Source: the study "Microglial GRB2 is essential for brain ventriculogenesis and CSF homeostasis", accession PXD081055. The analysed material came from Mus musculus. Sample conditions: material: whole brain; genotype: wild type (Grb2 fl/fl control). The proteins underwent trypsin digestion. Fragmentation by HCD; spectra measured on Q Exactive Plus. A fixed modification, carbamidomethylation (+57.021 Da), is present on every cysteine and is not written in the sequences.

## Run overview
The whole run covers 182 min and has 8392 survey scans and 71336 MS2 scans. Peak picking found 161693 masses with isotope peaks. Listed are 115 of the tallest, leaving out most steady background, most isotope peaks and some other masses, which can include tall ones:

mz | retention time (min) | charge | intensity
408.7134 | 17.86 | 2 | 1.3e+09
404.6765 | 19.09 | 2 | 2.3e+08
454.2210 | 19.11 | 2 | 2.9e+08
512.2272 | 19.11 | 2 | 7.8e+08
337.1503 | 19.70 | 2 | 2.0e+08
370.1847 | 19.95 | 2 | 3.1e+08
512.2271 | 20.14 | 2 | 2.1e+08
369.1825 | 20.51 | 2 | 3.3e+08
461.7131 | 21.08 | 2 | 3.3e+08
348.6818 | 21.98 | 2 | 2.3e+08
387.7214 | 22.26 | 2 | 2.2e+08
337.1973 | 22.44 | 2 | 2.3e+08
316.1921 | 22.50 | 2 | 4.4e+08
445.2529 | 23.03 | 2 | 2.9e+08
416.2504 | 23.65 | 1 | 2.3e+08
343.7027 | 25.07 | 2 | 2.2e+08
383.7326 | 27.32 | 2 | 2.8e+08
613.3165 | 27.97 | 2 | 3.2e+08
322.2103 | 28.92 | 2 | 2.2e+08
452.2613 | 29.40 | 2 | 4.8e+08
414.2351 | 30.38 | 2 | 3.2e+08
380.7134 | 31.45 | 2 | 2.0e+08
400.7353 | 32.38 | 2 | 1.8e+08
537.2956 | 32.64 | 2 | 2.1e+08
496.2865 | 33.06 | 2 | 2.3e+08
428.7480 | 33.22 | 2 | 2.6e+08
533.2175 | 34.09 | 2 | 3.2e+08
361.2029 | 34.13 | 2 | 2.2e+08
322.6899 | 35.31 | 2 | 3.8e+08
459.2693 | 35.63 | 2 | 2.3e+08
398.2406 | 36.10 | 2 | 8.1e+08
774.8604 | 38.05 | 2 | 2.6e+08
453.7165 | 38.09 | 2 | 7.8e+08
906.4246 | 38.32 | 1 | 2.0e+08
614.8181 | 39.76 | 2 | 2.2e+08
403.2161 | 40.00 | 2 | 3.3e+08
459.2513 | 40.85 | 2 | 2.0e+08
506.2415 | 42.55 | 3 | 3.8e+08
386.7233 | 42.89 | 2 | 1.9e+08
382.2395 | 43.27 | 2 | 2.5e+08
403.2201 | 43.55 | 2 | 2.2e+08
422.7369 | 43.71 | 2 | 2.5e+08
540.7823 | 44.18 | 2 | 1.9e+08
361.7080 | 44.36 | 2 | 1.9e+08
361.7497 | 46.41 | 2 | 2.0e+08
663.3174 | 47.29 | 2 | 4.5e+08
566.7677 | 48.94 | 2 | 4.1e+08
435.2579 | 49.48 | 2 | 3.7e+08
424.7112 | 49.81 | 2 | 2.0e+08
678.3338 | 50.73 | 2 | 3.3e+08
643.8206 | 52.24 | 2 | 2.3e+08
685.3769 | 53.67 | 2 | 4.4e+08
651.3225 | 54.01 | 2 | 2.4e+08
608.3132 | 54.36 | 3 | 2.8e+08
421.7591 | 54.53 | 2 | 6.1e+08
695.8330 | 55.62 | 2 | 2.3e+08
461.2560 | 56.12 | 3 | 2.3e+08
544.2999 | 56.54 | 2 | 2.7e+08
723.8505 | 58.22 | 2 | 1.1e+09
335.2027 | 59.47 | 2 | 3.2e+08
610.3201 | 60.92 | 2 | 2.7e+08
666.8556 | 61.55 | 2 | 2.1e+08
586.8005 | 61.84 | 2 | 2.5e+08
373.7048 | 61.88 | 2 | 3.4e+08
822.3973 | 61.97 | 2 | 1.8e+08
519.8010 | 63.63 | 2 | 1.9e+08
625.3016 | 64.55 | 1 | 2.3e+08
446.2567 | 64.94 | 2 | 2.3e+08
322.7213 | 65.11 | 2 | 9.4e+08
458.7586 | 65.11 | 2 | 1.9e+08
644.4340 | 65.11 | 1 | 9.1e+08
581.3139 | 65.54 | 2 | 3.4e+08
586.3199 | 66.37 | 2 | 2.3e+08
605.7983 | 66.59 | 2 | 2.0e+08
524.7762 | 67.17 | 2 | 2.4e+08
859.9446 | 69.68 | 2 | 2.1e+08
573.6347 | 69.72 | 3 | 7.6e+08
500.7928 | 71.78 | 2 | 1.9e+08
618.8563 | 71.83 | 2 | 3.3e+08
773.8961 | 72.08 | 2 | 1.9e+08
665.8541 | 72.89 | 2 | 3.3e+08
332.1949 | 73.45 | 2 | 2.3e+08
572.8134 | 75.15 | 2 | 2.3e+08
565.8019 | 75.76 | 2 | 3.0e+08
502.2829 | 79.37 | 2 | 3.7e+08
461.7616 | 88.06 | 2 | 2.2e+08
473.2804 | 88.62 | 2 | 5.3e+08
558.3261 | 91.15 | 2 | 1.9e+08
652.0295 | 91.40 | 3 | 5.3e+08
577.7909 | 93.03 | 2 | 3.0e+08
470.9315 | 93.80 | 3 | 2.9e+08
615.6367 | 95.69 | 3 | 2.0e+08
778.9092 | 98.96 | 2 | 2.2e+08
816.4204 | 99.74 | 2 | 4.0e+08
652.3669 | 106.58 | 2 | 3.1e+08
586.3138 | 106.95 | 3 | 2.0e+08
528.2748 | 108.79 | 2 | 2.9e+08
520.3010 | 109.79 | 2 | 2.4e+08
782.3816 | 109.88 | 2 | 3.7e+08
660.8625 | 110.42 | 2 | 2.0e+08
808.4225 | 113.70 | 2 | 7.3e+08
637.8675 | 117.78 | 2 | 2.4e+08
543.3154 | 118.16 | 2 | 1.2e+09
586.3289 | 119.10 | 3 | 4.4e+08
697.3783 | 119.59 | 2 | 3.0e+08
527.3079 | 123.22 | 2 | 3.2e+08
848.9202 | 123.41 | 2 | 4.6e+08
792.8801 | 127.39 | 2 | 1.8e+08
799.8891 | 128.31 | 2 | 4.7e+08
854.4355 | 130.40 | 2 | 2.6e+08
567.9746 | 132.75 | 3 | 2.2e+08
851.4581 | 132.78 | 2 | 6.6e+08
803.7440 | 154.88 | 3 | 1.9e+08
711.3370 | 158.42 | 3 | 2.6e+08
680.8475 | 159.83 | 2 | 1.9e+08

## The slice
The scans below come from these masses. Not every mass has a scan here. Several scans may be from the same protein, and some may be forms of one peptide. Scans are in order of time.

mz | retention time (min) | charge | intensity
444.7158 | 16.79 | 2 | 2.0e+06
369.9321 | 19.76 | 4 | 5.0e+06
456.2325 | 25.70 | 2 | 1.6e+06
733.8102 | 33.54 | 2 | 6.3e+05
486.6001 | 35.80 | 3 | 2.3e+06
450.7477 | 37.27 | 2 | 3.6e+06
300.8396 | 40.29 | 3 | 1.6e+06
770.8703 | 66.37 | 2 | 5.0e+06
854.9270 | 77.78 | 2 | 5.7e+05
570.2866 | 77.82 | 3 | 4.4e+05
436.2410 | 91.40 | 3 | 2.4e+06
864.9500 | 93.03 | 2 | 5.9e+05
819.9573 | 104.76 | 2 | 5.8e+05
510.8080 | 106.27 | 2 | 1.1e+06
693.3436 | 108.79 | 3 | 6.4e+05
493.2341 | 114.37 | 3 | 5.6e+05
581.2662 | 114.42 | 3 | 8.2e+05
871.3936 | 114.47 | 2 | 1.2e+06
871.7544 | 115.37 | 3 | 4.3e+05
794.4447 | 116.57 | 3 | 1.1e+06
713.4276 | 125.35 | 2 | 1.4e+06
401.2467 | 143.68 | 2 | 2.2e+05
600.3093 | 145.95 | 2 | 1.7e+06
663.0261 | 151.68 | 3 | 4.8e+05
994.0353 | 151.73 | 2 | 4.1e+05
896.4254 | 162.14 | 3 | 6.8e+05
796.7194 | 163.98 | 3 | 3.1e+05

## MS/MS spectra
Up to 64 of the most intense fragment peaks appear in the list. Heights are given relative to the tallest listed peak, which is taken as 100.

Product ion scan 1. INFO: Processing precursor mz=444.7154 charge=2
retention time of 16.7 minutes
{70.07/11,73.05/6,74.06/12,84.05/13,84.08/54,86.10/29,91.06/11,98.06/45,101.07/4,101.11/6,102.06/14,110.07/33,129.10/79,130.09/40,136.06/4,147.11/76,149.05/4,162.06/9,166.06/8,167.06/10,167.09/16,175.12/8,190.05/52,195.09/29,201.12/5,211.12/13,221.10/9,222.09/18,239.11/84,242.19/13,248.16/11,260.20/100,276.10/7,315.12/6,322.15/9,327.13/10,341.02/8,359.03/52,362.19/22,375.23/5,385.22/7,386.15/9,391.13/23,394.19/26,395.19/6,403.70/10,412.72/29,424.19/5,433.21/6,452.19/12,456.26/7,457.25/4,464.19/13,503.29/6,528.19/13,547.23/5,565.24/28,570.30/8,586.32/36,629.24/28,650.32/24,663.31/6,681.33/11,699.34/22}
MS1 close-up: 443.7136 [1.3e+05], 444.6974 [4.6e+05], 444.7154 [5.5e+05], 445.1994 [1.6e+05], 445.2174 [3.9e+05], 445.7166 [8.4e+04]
Ranking:
* THM(ox)QDLK | 99%
Assigned peaks: a1 at 74.06; immonium Q-NH3 at 84.05; immonium K-NH3 at 84.08; immonium L/I at 86.10; immonium Q at 101.07; immonium K at 101.11; immonium H at 110.07; y1-H2O at 129.10; y1-NH3 at 130.09; y1 at 147.11; a2 at 211.12; b2-H2O at 221.10; b2 at 239.11; y2-H2O at 242.19; y2 at 260.20; b5²⁺ at 315.12; b3-CH4SO at 322.15; y6-CH4SO²⁺ at 362.19; y3 at 375.23; b3 at 386.15; internal M(ox)QD at 391.13; y6²⁺ at 394.19; precursor-CH4SO²⁺ at 412.72; y4 at 503.29; internal HM(ox)QD at 528.19; b5-CH4SO at 565.24; y5-CH4SO at 586.32; b5 at 629.24; y5 at 650.32

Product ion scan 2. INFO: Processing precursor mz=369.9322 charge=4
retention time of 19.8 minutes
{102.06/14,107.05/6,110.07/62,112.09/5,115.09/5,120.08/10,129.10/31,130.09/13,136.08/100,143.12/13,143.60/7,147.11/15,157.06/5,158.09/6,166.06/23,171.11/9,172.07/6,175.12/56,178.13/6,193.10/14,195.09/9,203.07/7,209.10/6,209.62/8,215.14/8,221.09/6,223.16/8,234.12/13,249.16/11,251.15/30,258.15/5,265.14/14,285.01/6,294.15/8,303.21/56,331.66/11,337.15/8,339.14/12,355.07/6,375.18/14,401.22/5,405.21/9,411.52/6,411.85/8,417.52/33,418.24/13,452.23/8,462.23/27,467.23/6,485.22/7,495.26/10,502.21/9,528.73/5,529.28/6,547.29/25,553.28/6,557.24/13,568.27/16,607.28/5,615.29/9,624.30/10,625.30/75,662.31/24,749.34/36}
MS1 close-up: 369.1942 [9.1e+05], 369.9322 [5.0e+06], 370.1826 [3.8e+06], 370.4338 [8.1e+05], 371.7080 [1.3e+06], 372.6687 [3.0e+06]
Ranking:
* IIHGSGYSDEDKR | 90%
* IIHGSGYSDEDRK | 5%
More than one peptide fits the precursor and some of the fragments.
Assigned peaks (best match): immonium E at 102.06; immonium H at 110.07; immonium R-NH3 at 112.09; immonium Y at 136.08; y2-NH3²⁺ at 143.60; y1-NH3 at 158.09; y1 at 175.12; internal GY-CO at 193.10; internal HG at 195.09; internal SD at 203.07; y3²⁺ at 209.62; internal GY at 221.09; internal IH-CO at 223.16; internal IH at 251.15; y4-H2O²⁺ at 265.14; y2 at 303.21; y5²⁺ at 331.66; internal HGSG at 339.14; y6²⁺ at 375.18; y3-NH3 at 401.22; y11³⁺ at 417.52; y3 at 418.24; y8²⁺ at 485.22; y9²⁺ at 528.73; y4-H2O at 529.28; y4 at 547.29; y10²⁺ at 557.24; y5 at 662.31; y6 at 749.34

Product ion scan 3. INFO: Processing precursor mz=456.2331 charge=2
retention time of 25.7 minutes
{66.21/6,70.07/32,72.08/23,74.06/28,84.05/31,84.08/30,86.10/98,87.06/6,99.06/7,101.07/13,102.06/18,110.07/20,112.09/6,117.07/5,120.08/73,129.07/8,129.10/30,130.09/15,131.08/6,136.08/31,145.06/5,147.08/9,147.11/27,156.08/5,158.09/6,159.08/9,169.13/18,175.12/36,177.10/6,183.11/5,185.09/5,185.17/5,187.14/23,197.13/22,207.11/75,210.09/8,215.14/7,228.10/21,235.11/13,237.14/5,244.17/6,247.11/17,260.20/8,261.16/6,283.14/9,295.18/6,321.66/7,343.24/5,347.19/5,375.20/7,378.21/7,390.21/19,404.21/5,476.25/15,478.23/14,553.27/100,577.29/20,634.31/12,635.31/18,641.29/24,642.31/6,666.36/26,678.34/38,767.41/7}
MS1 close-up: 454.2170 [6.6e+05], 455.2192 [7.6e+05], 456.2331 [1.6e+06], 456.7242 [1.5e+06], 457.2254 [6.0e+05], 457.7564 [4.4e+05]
Ranking:
* GSTIYNTR | 99%
Assigned peaks: immonium T at 74.06; immonium L/I at 86.10; immonium N at 87.06; immonium R-NH3 at 112.09; a2 at 117.07; immonium Y at 136.08; b2 at 145.06; y1-NH3 at 158.09; y1 at 175.12; b3-H2O at 228.10; y6-H2O²⁺ at 375.20; y3 at 390.21; y4 at 553.27; y5 at 666.36; y6 at 767.41

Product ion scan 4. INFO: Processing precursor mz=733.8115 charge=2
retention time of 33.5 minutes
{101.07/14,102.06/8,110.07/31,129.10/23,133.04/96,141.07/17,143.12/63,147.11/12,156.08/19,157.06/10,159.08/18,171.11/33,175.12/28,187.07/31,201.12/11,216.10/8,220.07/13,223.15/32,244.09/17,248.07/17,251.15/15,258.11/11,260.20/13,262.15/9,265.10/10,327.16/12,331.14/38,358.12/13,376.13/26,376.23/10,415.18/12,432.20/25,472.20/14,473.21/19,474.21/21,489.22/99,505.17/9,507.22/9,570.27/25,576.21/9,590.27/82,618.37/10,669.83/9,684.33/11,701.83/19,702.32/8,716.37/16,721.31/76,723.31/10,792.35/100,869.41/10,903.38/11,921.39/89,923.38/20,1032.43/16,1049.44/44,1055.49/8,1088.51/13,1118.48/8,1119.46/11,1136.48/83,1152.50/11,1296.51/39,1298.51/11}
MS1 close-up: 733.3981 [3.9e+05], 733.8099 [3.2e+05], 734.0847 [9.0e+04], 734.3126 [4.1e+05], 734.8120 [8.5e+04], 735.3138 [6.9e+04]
Ranking:
* AVCSQEAMTGPCR | 99%
Assigned peaks: immonium Q at 101.07; immonium E at 102.06; immonium C(cam) at 133.04; internal TG-H2O at 141.07; a2 at 143.12; internal TG at 159.08; b2 at 171.11; y1 at 175.12; internal SQ at 216.10; internal CS-CO at 220.07; internal CS at 248.07; internal QE at 258.11; b3 at 331.14; internal CSQ-H2O at 358.12; internal CSQ at 376.13; y3-NH3 at 415.18; y3 at 432.20; y4-NH3 at 472.20; y4 at 489.22; internal CSQE at 505.17; y5 at 590.27; y6 at 721.31; y7 at 792.35; y8-H2O at 903.38; y8 at 921.39; y9-NH3 at 1032.43; y9 at 1049.44; y10-H2O at 1118.48; y10 at 1136.48; y11 at 1296.51

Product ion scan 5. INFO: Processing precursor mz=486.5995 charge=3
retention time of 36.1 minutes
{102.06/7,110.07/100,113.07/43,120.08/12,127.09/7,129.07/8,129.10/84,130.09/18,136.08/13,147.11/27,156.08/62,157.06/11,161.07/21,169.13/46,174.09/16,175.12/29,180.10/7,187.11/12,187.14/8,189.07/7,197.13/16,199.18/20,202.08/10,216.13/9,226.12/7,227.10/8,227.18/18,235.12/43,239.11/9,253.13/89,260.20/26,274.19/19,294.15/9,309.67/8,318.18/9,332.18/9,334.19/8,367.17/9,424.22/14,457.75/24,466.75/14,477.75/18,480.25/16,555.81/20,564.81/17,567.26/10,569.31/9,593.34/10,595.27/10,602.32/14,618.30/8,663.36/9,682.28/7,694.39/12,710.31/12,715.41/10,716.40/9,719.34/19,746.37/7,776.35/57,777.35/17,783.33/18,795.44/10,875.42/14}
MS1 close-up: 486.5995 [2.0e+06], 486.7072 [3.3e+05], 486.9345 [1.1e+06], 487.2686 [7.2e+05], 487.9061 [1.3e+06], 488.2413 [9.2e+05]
Ranking:
* NSKPVHTTILNPH | 99%
Assigned peaks: immonium H at 110.07; y1 at 156.08; a2 at 174.09; b2 at 202.08; y2-H2O at 235.12; y2 at 253.13; b6²⁺ at 332.18; internal PVH at 334.19; y3 at 367.17; b8-H2O²⁺ at 424.22; y8-H2O²⁺ at 457.75; y8²⁺ at 466.75; y4 at 480.25; y10-H2O²⁺ at 555.81; y10²⁺ at 564.81; y5 at 593.34; b6 at 663.36; y6 at 694.39; y7 at 795.44

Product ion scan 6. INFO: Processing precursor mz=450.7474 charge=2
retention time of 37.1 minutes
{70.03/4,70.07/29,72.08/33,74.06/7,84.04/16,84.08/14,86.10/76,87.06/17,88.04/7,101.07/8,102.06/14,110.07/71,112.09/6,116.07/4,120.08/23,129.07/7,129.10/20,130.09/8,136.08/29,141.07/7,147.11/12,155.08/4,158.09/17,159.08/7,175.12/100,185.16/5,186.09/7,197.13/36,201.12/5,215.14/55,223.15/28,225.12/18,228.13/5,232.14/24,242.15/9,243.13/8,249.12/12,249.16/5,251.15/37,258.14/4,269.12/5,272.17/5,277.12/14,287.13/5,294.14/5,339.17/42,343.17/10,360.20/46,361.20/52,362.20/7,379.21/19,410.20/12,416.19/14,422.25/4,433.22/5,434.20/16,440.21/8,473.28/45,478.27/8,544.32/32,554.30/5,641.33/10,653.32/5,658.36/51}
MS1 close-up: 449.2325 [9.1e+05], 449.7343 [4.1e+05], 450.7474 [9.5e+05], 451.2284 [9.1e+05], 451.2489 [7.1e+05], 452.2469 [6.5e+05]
Ranking:
* ELNALQGR | 99%
Assigned peaks: immonium E-H2O at 84.04; immonium L/I at 86.10; immonium N at 87.06; immonium Q at 101.07; a1 at 102.06; immonium R-NH3 at 112.09; y1-NH3 at 158.09; y1 at 175.12; internal NA at 186.09; a2 at 215.14; b2-H2O at 225.12; internal LN at 228.13; y2 at 232.14; internal LQ at 242.15; b2 at 243.13; b3-H2O at 339.17; y3-NH3 at 343.17; y3 at 360.20; b4-H2O at 410.20; y4 at 473.28; y5 at 544.32; y6-NH3 at 641.33; y6 at 658.36

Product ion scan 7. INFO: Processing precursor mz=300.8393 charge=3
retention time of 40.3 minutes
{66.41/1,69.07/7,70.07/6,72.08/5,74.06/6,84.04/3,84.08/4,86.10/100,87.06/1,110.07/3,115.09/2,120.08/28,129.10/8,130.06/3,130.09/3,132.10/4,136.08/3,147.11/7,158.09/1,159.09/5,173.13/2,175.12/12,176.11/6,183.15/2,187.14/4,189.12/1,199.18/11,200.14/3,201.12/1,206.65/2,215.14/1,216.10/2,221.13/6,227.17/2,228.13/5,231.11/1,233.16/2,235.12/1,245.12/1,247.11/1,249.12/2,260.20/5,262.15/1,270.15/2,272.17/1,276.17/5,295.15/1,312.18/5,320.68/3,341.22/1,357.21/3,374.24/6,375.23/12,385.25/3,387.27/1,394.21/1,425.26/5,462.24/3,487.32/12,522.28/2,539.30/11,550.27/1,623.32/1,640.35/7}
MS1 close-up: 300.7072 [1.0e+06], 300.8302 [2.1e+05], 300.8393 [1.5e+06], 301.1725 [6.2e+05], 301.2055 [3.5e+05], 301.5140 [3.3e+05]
Ranking:
* IFTNLHR | 99%
Assigned peaks: immonium T at 74.06; immonium L/I at 86.10; immonium N at 87.06; immonium H at 110.07; immonium F at 120.08; y1-NH3 at 158.09; y1 at 175.12; internal NL-CO at 200.14; internal TN at 216.10; internal FT-CO at 221.13; internal NL at 228.13; internal FT-H2O at 231.11; a2 at 233.16; internal FT at 249.12; y4²⁺ at 270.15; y2-NH3 at 295.15; y2 at 312.18; y5²⁺ at 320.68; y6²⁺ at 394.21; y3 at 425.26; y4-NH3 at 522.28; y4 at 539.30; y5-NH3 at 623.32; y5 at 640.35

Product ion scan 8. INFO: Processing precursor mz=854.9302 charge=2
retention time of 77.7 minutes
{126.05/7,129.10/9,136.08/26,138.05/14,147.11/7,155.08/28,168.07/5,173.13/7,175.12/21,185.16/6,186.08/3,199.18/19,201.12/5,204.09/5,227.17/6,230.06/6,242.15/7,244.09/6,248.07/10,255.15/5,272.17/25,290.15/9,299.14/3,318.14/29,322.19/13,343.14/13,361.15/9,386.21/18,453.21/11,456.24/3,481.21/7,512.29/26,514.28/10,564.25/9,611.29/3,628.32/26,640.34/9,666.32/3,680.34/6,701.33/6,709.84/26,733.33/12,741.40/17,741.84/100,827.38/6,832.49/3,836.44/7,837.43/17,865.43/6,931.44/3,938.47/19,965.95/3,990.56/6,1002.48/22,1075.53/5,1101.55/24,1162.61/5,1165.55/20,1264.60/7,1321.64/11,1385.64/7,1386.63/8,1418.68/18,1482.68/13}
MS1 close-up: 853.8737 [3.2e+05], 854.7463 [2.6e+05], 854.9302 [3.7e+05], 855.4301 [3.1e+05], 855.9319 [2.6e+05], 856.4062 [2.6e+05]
Ranking:
* LLPGYYM(ox)NLNQNPR | 99%
Assigned peaks: immonium Y at 136.08; internal PG at 155.08; y1 at 175.12; a2 at 199.18; b2 at 227.17; y2-NH3 at 255.15; y2 at 272.17; internal PGY at 318.14; y3 at 386.21; internal PGYY at 481.21; y4 at 514.28; y5-NH3 at 611.29; y5 at 628.32; y12-CH4SO²⁺ at 709.84; y12-NH3²⁺ at 733.33; y6 at 741.40; y12²⁺ at 741.84; y8 at 1002.48; y9-CH4SO at 1101.55; y9 at 1165.55; y10-CH4SO at 1264.60; y11-CH4SO at 1321.64; y11 at 1385.64; y11 iso1 at 1386.63; y12-CH4SO at 1418.68; y12 at 1482.68

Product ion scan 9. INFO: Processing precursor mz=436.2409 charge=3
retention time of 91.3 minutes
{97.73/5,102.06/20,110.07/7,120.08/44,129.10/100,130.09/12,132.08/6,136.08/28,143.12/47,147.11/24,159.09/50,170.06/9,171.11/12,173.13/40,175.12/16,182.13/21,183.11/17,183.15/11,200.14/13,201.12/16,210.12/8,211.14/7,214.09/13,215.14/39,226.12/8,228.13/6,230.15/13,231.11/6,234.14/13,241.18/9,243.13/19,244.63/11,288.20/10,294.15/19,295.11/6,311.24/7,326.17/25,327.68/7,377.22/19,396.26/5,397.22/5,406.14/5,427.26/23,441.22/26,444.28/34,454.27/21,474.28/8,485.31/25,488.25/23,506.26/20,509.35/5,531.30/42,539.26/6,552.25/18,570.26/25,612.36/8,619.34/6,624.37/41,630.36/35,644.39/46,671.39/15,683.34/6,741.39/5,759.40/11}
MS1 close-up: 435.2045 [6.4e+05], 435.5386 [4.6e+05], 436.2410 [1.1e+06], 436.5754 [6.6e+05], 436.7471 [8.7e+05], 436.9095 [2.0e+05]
Ranking:
* GLKPLDIEFM(ox)K | 99%
Assigned peaks: immonium E at 102.06; immonium F at 120.08; y1-H2O at 129.10; y1-NH3 at 130.09; a2 at 143.12; y1 at 147.11; b2 at 171.11; y2-CH4SO at 230.15; y2 at 294.15; internal PLD at 326.17; y3-CH4SO at 377.22; y3 at 441.22; internal KPLD at 454.27; y4-CH4SO at 506.26; b5 at 509.35; y4-H2O at 552.25; y4 at 570.26; y5-CH4SO at 619.34; b6 at 624.37; y5 at 683.34

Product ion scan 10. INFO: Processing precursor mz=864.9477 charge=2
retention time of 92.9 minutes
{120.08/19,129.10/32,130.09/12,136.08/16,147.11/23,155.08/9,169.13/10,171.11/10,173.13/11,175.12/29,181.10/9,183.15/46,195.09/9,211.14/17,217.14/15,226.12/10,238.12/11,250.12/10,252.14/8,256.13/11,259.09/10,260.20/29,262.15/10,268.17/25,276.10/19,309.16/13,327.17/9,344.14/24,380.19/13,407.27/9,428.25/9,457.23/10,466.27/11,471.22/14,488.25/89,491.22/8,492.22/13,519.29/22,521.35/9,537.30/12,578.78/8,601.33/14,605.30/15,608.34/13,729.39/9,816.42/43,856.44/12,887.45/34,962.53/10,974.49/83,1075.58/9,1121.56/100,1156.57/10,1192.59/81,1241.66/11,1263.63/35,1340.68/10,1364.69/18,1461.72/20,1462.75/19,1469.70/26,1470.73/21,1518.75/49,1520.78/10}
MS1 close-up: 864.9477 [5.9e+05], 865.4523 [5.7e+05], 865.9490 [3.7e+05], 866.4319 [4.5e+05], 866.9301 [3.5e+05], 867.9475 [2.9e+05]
Ranking:
* PLGPTAAFSASQIPSER | 99%
Assigned peaks: immonium F at 120.08; internal GP at 155.08; internal LG at 171.11; y1 at 175.12; a2 at 183.15; b2 at 211.14; internal GPT-H2O at 238.12; internal GPT at 256.13; b3 at 268.17; internal GPTA at 327.17; b5 at 466.27; y4-NH3 at 471.22; y4 at 488.25; b6-H2O at 519.29; b6 at 537.30; y5 at 601.33; b7 at 608.34; y6 at 729.39; y7 at 816.42; precursor-NH3²⁺ at 856.44; y8 at 887.45; y9 at 974.49; y10 at 1121.56; y11 at 1192.59; b13 at 1241.66; y12 at 1263.63; y13 at 1364.69; y14 at 1461.72; y15 at 1518.75

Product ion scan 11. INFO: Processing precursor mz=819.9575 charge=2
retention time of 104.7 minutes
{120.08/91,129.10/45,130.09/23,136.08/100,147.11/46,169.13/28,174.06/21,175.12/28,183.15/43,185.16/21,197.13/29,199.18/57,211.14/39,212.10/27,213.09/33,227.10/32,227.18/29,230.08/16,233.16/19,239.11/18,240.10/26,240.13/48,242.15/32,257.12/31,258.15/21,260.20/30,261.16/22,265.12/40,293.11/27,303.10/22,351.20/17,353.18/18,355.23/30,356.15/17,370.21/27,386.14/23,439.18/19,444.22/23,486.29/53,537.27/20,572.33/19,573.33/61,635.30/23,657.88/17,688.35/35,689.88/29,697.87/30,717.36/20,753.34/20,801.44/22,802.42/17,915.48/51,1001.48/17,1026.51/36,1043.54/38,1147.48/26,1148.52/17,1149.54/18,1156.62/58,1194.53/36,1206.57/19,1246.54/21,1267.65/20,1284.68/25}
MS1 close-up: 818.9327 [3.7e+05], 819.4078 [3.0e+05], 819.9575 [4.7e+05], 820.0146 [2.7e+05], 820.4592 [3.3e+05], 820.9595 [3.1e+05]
Ranking:
* LLQQLQNLDSPELK | 99%
Assigned peaks: y1-H2O at 129.10; y1-NH3 at 130.09; y1 at 147.11; a2 at 199.18; b2 at 227.18; y2 at 260.20; b3 at 355.23; internal LQQ at 370.21; y4 at 486.29; y5 at 573.33; y6 at 688.35; y12-H2O²⁺ at 697.87; y7 at 801.44; y8 at 915.48; y9-NH3 at 1026.51; y9 at 1043.54; y10 at 1156.62; y11-NH3 at 1267.65; y11 at 1284.68

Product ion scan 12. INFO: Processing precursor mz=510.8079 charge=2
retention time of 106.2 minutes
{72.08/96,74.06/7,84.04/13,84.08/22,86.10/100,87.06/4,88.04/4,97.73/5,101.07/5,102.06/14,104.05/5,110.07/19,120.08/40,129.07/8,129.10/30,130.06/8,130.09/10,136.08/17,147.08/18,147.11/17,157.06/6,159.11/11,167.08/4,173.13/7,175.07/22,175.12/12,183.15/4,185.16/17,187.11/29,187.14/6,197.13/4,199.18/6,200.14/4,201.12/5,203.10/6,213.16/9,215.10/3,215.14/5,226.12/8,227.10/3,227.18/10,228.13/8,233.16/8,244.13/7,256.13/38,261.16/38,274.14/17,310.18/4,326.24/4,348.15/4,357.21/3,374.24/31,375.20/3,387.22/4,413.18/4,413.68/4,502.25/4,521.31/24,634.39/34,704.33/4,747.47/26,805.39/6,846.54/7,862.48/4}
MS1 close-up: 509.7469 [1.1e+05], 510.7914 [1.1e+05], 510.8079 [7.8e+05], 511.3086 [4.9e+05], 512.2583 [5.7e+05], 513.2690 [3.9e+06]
Ranking:
* SSVILFLNK | 99%
Assigned peaks: immonium V at 72.08; immonium K-NH3 at 84.08; immonium L/I at 86.10; immonium N at 87.06; immonium F at 120.08; y1-H2O at 129.10; y1-NH3 at 130.09; a2 at 147.08; y1 at 147.11; b2-H2O at 157.06; internal SV-CO at 159.11; b2 at 175.07; internal VI-CO at 185.16; internal SV at 187.11; internal IL-CO at 199.18; internal LN-CO at 200.14; internal VI at 213.16; internal IL at 227.18; internal LN at 228.13; y2-NH3 at 244.13; b3-H2O at 256.13; y2 at 261.16; b3 at 274.14; internal VIL at 326.24; y3-NH3 at 357.21; y3 at 374.24; internal FLN at 375.20; b4 at 387.22; y4 at 521.31; y5 at 634.39; y6 at 747.47; y7 at 846.54

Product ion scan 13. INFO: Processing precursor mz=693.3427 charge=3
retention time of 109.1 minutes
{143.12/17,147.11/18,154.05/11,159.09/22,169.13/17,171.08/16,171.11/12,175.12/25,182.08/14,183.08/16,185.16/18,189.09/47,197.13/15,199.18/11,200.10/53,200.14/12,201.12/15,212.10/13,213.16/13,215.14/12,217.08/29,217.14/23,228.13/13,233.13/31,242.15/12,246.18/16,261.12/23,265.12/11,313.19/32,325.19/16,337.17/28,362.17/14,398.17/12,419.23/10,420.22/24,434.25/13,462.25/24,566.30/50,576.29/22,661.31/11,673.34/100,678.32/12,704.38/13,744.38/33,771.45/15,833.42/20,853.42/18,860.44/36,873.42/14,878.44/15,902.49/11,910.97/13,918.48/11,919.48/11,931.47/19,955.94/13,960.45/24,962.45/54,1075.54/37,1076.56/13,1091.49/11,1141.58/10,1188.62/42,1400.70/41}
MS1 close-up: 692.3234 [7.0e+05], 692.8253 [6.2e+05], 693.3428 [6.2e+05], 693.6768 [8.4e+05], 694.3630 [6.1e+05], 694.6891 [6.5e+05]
Ranking:
* SEPNLHPVLMSEAPWNTR | 99%
Assigned peaks: immonium W at 159.09; y1 at 175.12; a2 at 189.09; b2 at 217.08; internal PNL at 325.19; y5²⁺ at 337.17; internal PNLH at 462.25; y4 at 576.29; y5 at 673.34; b6 at 678.32; y6 at 744.38; y7 at 873.42; y16²⁺ at 931.47; y8 at 960.45; y9 at 1091.49; y12 at 1400.70

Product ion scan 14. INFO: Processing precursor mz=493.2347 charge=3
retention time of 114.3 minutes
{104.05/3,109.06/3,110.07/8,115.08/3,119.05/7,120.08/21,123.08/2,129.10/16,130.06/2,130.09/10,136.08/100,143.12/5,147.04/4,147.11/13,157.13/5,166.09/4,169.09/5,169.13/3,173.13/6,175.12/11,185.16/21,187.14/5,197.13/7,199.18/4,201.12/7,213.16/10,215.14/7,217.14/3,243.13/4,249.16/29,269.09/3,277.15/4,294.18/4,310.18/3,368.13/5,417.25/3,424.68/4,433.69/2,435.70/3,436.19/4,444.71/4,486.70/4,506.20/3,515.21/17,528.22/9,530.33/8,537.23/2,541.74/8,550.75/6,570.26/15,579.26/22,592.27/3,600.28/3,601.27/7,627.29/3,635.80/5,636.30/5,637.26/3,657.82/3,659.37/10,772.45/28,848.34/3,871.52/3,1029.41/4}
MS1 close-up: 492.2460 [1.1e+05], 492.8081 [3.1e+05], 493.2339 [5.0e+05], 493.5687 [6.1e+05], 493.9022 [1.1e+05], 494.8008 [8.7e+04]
Ranking:
* YITPDQLADLYK with a calcium ion in place of two protons (+37.947 Da); the site is not settled | 40%
Assigned peaks: y1-H2O at 129.10; y1-NH3 at 130.09; immonium Y at 136.08; y1 at 147.11; a2 at 249.16; b2 at 277.15; y2 at 310.18; y9-H2O²⁺ at 541.74; y9²⁺ at 550.75; y10-H2O²⁺ at 592.27; y10²⁺ at 601.27; y11²⁺ at 657.82

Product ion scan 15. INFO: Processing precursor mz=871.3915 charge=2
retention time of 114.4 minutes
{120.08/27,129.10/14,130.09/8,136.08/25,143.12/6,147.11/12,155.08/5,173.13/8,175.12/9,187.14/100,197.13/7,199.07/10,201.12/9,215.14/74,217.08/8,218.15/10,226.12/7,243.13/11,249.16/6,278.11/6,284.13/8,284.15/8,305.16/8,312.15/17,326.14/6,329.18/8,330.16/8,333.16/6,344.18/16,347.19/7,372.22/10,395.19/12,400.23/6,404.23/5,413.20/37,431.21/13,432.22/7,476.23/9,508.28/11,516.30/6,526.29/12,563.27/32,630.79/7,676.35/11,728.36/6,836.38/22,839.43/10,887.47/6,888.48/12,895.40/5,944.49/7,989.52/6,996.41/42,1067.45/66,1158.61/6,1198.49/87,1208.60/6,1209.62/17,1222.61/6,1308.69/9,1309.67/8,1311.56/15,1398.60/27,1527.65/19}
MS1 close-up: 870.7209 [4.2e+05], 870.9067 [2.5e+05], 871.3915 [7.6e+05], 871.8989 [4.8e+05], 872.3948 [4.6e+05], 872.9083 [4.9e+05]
Ranking:
* TLESIMACCLSEEAK | 99%
Assigned peaks: y1-H2O at 129.10; y1-NH3 at 130.09; y1 at 147.11; a2 at 187.14; b2-H2O at 197.13; internal ES-H2O at 199.07; y2-NH3 at 201.12; b2 at 215.14; internal ES at 217.08; y2 at 218.15; internal LE at 243.13; y3-H2O at 329.18; y3-NH3 at 330.16; b3 at 344.18; y3 at 347.19; b4-H2O at 413.20; b4 at 431.21; y4 at 476.23; b5-H2O at 526.29; y5 at 563.27; y6 at 676.35; b7-H2O at 728.36; y7 at 836.38; y8 at 996.41; y9 at 1067.45; y10 at 1198.49; y11 at 1311.56; y12 at 1398.60; y13 at 1527.65

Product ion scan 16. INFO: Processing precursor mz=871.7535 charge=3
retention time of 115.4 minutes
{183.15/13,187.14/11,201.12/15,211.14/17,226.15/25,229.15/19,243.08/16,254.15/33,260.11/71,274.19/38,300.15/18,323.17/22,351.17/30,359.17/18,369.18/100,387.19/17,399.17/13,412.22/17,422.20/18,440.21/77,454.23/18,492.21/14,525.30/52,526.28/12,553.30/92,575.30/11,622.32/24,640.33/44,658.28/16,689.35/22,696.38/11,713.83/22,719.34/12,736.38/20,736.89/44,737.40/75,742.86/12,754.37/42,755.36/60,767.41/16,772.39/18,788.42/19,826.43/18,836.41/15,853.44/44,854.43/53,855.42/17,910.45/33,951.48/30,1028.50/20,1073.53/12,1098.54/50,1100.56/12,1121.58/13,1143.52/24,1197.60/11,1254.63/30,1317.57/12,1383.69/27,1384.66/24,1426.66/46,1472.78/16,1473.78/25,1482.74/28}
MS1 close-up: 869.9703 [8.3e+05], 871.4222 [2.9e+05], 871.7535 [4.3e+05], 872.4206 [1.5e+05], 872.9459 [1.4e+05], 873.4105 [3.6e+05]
Ranking:
* LPIAEEEQIYPWDTCAAVHDVR with an M+1 precursor | 90%
Assigned peaks: a2 at 183.15; b2 at 211.14; y2 at 274.19; y6 at 696.38; y12²⁺ at 713.83; y7 at 767.41; b8 at 910.45; y9 at 1028.50; y10 at 1143.52; y12 at 1426.66

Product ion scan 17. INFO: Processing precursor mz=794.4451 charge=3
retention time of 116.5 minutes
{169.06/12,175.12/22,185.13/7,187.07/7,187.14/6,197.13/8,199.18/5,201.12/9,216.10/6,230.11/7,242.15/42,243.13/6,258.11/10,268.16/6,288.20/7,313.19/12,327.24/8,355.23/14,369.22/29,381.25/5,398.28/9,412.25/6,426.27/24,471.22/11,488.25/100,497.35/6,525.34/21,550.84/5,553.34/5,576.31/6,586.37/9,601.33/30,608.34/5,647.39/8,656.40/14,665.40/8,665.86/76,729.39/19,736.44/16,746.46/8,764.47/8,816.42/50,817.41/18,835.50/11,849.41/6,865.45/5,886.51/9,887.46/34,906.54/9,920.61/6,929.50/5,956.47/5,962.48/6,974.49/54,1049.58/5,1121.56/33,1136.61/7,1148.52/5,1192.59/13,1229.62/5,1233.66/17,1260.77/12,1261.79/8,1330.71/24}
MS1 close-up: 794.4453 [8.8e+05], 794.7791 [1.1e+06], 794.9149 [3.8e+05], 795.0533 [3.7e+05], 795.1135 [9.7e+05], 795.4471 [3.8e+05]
Against scan 10, the neutral mass is about 652.43 Da heavier. Recurring here: that scan's y4, y5, y6, y7, y8, y9, y10 and y11. Shifted by that mass: that scan's b7 to 1260.77 (b14 here).
Ranking:
* GALLAVKPLGPTAAFSASQIPSER | 99%
Assigned peaks: y1 at 175.12; internal AL at 185.13; internal SQ at 216.10; b3 at 242.15; internal PLG at 268.16; a4 at 327.24; b4 at 355.23; a5 at 398.28; b5 at 426.27; y4-NH3 at 471.22; y4 at 488.25; a6 at 497.35; b6 at 525.34; b12-H2O²⁺ at 550.84; b13-H2O²⁺ at 586.37; y5 at 601.33; y6 at 729.39; y7 at 816.42; y8 at 887.46; y9 at 974.49; y10 at 1121.56; y11 at 1192.59; b14 at 1260.77

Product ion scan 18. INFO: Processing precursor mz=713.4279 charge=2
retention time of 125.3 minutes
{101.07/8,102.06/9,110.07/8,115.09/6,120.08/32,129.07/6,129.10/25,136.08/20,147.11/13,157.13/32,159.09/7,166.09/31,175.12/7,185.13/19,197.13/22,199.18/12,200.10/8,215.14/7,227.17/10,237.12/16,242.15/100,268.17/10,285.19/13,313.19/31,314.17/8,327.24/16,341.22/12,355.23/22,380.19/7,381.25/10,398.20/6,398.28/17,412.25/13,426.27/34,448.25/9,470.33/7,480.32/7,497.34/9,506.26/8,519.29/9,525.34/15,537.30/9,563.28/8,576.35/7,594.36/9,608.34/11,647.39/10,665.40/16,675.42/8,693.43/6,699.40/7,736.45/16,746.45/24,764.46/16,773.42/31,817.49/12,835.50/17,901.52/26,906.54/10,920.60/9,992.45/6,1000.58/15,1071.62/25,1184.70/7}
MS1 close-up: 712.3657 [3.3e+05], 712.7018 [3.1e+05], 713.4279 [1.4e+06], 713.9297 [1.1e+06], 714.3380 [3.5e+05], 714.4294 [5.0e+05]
Against scan 17, the neutral mass is about 955.47 Da lighter. Shared peaks include that scan's b3, b4, b5 and b6. Moved by the same mass: that scan's y10 to 166.09 (y1 here), y11 to 237.12 (y2 here).
Ranking:
* GALLAVKPLGPTAAF | 99%
Assigned peaks: a2 at 101.07; immonium F at 120.08; b2 at 129.07; internal AL-CO at 157.13; y1 at 166.09; internal AL at 185.13; internal LL-CO at 199.18; internal LL at 227.17; y2 at 237.12; b3 at 242.15; internal PLG at 268.17; a4 at 327.24; b4 at 355.23; a5 at 398.28; b5 at 426.27; a6 at 497.34; y5 at 506.26; b6 at 525.34; internal PLGPTA at 537.30; y6 at 563.28; y8 at 773.42; y9 at 901.52; b10 at 920.60; y10 at 1000.58; y11 at 1071.62; y12 at 1184.70

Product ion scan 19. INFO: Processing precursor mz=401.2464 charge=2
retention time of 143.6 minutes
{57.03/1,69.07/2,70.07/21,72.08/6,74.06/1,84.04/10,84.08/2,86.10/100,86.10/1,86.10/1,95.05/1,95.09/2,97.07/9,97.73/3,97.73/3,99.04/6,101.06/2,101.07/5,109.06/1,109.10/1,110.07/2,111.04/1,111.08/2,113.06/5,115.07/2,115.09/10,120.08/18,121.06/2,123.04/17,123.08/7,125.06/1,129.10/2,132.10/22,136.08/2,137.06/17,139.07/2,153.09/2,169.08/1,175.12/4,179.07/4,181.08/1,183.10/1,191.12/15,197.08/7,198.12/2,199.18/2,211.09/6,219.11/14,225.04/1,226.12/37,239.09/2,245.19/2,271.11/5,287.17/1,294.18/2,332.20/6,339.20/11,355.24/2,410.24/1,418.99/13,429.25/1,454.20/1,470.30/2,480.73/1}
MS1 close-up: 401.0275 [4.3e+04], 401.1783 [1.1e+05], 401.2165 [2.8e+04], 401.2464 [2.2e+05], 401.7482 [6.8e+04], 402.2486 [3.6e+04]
Ranking:
* AFIPQLL | 50%
Assigned peaks: immonium P at 70.07; immonium Q-NH3 at 84.04; immonium L/I at 86.10; immonium Q at 101.07; immonium F at 120.08; y1 at 132.10; a2 at 191.12; internal PQ-CO at 198.12; b2 at 219.11; internal PQ at 226.12; y2 at 245.19; b3 at 332.20; internal IPQ at 339.20; y3-H2O at 355.24; b4 at 429.25; y4 at 470.30

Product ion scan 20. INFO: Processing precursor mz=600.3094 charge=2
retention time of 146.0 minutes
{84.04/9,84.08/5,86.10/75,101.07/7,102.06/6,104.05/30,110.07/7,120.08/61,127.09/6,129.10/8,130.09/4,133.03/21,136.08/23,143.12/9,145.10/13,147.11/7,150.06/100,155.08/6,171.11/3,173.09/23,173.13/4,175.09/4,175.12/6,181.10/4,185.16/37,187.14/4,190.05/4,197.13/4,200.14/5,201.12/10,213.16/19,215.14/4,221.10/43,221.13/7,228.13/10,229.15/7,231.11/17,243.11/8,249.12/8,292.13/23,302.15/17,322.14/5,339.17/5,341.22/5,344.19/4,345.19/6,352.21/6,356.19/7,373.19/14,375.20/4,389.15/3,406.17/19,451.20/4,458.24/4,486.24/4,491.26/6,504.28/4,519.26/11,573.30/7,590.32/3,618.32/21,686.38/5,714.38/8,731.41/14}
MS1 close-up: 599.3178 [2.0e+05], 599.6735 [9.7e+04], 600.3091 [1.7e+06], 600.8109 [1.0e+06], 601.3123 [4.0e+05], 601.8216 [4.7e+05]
Ranking:
* LVYQNIFTAM | 99%
Assigned peaks: immonium Q-NH3 at 84.04; immonium L/I at 86.10; immonium Q at 101.07; immonium M at 104.05; immonium F at 120.08; immonium Y at 136.08; internal TA-CO at 145.10; y1 at 150.06; internal TA-H2O at 155.08; internal TA at 173.09; a2 at 185.16; internal NI-CO at 200.14; b2 at 213.16; y2 at 221.10; internal FT-CO at 221.13; internal NI at 228.13; internal FT-H2O at 231.11; internal QN at 243.11; internal FT at 249.12; internal YQ at 292.13; y3 at 322.14; internal QNI at 356.19; internal NIF at 375.20; internal YQN at 406.17; y4-H2O at 451.20; b4 at 504.28; internal YQNI at 519.26; b5 at 618.32; b6-NH3 at 714.38; b6 at 731.41

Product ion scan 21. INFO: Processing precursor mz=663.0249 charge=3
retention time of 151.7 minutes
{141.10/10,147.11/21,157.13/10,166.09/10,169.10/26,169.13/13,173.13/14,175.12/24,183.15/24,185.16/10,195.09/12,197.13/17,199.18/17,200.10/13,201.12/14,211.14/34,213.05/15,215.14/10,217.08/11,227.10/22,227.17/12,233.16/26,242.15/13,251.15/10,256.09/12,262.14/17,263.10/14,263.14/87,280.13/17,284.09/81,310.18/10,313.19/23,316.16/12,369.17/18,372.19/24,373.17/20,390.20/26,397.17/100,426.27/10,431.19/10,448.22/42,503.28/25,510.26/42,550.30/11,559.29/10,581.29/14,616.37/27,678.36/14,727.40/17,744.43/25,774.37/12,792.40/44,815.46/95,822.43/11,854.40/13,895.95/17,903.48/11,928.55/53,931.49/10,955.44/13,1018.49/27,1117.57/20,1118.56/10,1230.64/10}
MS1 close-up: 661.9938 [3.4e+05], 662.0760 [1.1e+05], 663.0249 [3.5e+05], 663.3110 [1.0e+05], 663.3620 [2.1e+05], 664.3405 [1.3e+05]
Ranking:
* HIADLAGNPEVILPVPAFN | 99%
Assigned peaks: b2 at 251.15; y2-NH3 at 263.10; y2 at 280.13; y4-NH3 at 431.19; y4 at 448.22; b5 at 550.30; b11²⁺ at 559.29; b7 at 678.36; b8 at 792.40; b10 at 1018.49; b11 at 1117.57; b12 at 1230.64

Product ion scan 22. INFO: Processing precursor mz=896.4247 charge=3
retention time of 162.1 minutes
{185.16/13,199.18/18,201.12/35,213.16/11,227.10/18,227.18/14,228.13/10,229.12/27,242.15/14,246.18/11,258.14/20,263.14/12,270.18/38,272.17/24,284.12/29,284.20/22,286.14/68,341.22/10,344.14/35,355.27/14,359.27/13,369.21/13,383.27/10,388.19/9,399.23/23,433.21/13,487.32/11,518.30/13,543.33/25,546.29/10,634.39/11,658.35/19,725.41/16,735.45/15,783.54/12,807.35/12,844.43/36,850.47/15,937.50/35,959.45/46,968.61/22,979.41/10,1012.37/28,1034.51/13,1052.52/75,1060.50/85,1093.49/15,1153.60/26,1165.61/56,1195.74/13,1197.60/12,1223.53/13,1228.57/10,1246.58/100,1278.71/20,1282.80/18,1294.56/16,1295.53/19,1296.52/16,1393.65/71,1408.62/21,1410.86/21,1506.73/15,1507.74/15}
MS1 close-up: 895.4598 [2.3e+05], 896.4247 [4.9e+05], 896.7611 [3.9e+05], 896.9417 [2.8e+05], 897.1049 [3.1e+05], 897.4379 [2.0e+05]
Ranking:
* DLDFM(ox)QDMPEGLLLDSDTFGALVK with an M+1 precursor | 55%
* DLDFMQDM(ox)PEGLLLDSDTFGALVK with an M+1 precursor | 45%
The peaks do not settle the modification site.
Assigned peaks (best match): a2 at 201.12; b2 at 229.12; internal GAL at 242.15; y2 at 246.18; internal PEG at 284.12; internal GLL at 284.20; internal GALV at 341.22; b3 at 344.14; y3 at 359.27; y5 at 487.32; y6 at 634.39; y7 at 735.45; y8 at 850.47; y9 at 937.50; b8 at 1012.37; y10-H2O at 1034.51; y10 at 1052.52; y11 at 1165.61; y12 at 1278.71

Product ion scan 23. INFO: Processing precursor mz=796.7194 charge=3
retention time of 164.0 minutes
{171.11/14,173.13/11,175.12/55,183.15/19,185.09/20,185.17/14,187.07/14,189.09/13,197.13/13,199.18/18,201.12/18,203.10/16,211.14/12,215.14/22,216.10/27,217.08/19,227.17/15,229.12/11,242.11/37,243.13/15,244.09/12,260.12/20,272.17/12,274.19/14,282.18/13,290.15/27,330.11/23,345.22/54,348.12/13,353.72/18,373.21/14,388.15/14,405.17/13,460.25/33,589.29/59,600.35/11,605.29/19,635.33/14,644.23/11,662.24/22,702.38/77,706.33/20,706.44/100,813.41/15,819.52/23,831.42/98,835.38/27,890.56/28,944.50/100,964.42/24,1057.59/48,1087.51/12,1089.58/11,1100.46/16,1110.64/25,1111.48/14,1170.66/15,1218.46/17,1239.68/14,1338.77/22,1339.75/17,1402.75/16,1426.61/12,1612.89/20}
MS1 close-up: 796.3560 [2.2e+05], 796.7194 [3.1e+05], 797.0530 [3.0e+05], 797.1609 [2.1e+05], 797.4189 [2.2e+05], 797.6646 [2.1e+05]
Ranking:
* DTMADGAWDSPALLLELEDAVR | 99%
Assigned peaks: internal AV at 171.11; y1 at 175.12; internal SP at 185.09; internal AD at 187.07; a2 at 189.09; internal LL-CO at 199.18; internal LE-CO at 215.14; b2 at 217.08; internal LL at 227.17; internal LE at 243.13; internal ADG at 244.09; y2 at 274.19; internal PAL at 282.18; b3-H2O at 330.11; y3 at 345.22; b3 at 348.12; y4 at 460.25; y5 at 589.29; b7-H2O at 644.23; b7 at 662.24; y6 at 702.38; y7-H2O at 813.41; y7 at 831.42; y8 at 944.50; y9 at 1057.59; y10 at 1170.66; b12 at 1218.46; y12 at 1338.77; b14-H2O at 1426.61

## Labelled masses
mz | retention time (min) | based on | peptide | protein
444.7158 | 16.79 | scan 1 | THM(ox)QDLK | Septin7 (or a close relative)
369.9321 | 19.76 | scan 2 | IIHGSGYSDEDKR | Gnaq
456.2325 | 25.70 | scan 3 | GSTIYNTR | Gfm1
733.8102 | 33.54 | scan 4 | AVCSQEAMTGPCR | Cdebp
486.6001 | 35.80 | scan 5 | NSKPVHTTILNPH | Camk2a
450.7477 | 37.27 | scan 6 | ELNALQGR | Nptxr
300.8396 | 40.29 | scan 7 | IFTNLHR | Pitpnb
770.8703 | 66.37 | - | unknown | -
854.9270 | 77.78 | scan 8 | LLPGYYM(ox)NLNQNPR | Pip5k1c (or a close relative)
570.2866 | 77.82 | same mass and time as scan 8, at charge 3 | LLPGYYM(ox)NLNQNPR | Pip5k1c (or a close relative)
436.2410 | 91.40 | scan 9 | GLKPLDIEFM(ox)K | Septin7
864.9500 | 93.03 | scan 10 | PLGPTAAFSASQIPSER | Pip5k1c
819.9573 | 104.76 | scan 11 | LLQQLQNLDSPELK | Tsc2
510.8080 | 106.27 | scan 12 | SSVILFLNK | Gnaq (or a close relative)
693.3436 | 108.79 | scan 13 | SEPNLHPVLMSEAPWNTR | Actl6b
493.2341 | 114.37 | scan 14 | YITPDQLADLYK, carrying a calcium ion in place of two protons (+37.947 Da) at an undetermined site (only a guess) | Eno1, if the peptide is right
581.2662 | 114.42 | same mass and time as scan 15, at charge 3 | TLESIMACCLSEEAK | Gnaq
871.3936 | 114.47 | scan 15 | TLESIMACCLSEEAK | Gnaq
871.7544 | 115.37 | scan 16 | LPIAEEEQIYPWDTCAAVHDVR with an M+1 precursor | Ubr3
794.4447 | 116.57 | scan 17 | GALLAVKPLGPTAAFSASQIPSER | Pip5k1c
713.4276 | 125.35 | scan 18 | GALLAVKPLGPTAAF | Pip5k1c
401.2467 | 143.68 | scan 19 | AFIPQLL (uncertain) | Ide, if the peptide is right
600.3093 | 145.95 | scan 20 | LVYQNIFTAM | Gnaq (or a close relative)
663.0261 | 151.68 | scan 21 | HIADLAGNPEVILPVPAFN | Eno1
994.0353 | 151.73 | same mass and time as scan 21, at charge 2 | HIADLAGNPEVILPVPAFN | Eno1
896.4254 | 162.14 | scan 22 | DLDFM(ox)QDMPEGLLLDSDTFGALVK with an M+1 precursor (site uncertain) | Pip5k1c
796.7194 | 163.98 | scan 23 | DTMADGAWDSPALLLELEDAVR | Nptxr

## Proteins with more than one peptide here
- Scans 1 and 9: 2 peptides of Septin-7 (Septin7, O55131). These scans cover residues 170-180 and 291-297 of its 436 residues. 1 of the peptides could also come from a close relative.
- Scans 2, 12, 15 and 20: 4 peptides of Guanine nucleotide-binding protein G(q) subunit alpha (Gnaq, P21279). These scans cover residues 2-16, 61-73, 78-87 and 267-275 of its 359 residues. 2 of the peptides could also come from a close relative.
- Scans 6 and 23: 2 peptides of Neuronal pentraxin receptor (Nptxr, Q99J85). These scans cover residues 172-193 and 263-270 of its 493 residues.
- Scans 8, 10, 17, 18 and 22: 5 peptides of Phosphatidylinositol 4-phosphate 5-kinase type-1 gamma (Pip5k1c, O70161). These scans cover residues 201-214, 277-300 and 460-483 of its 661 residues. 1 of the peptides could also come from a close relative.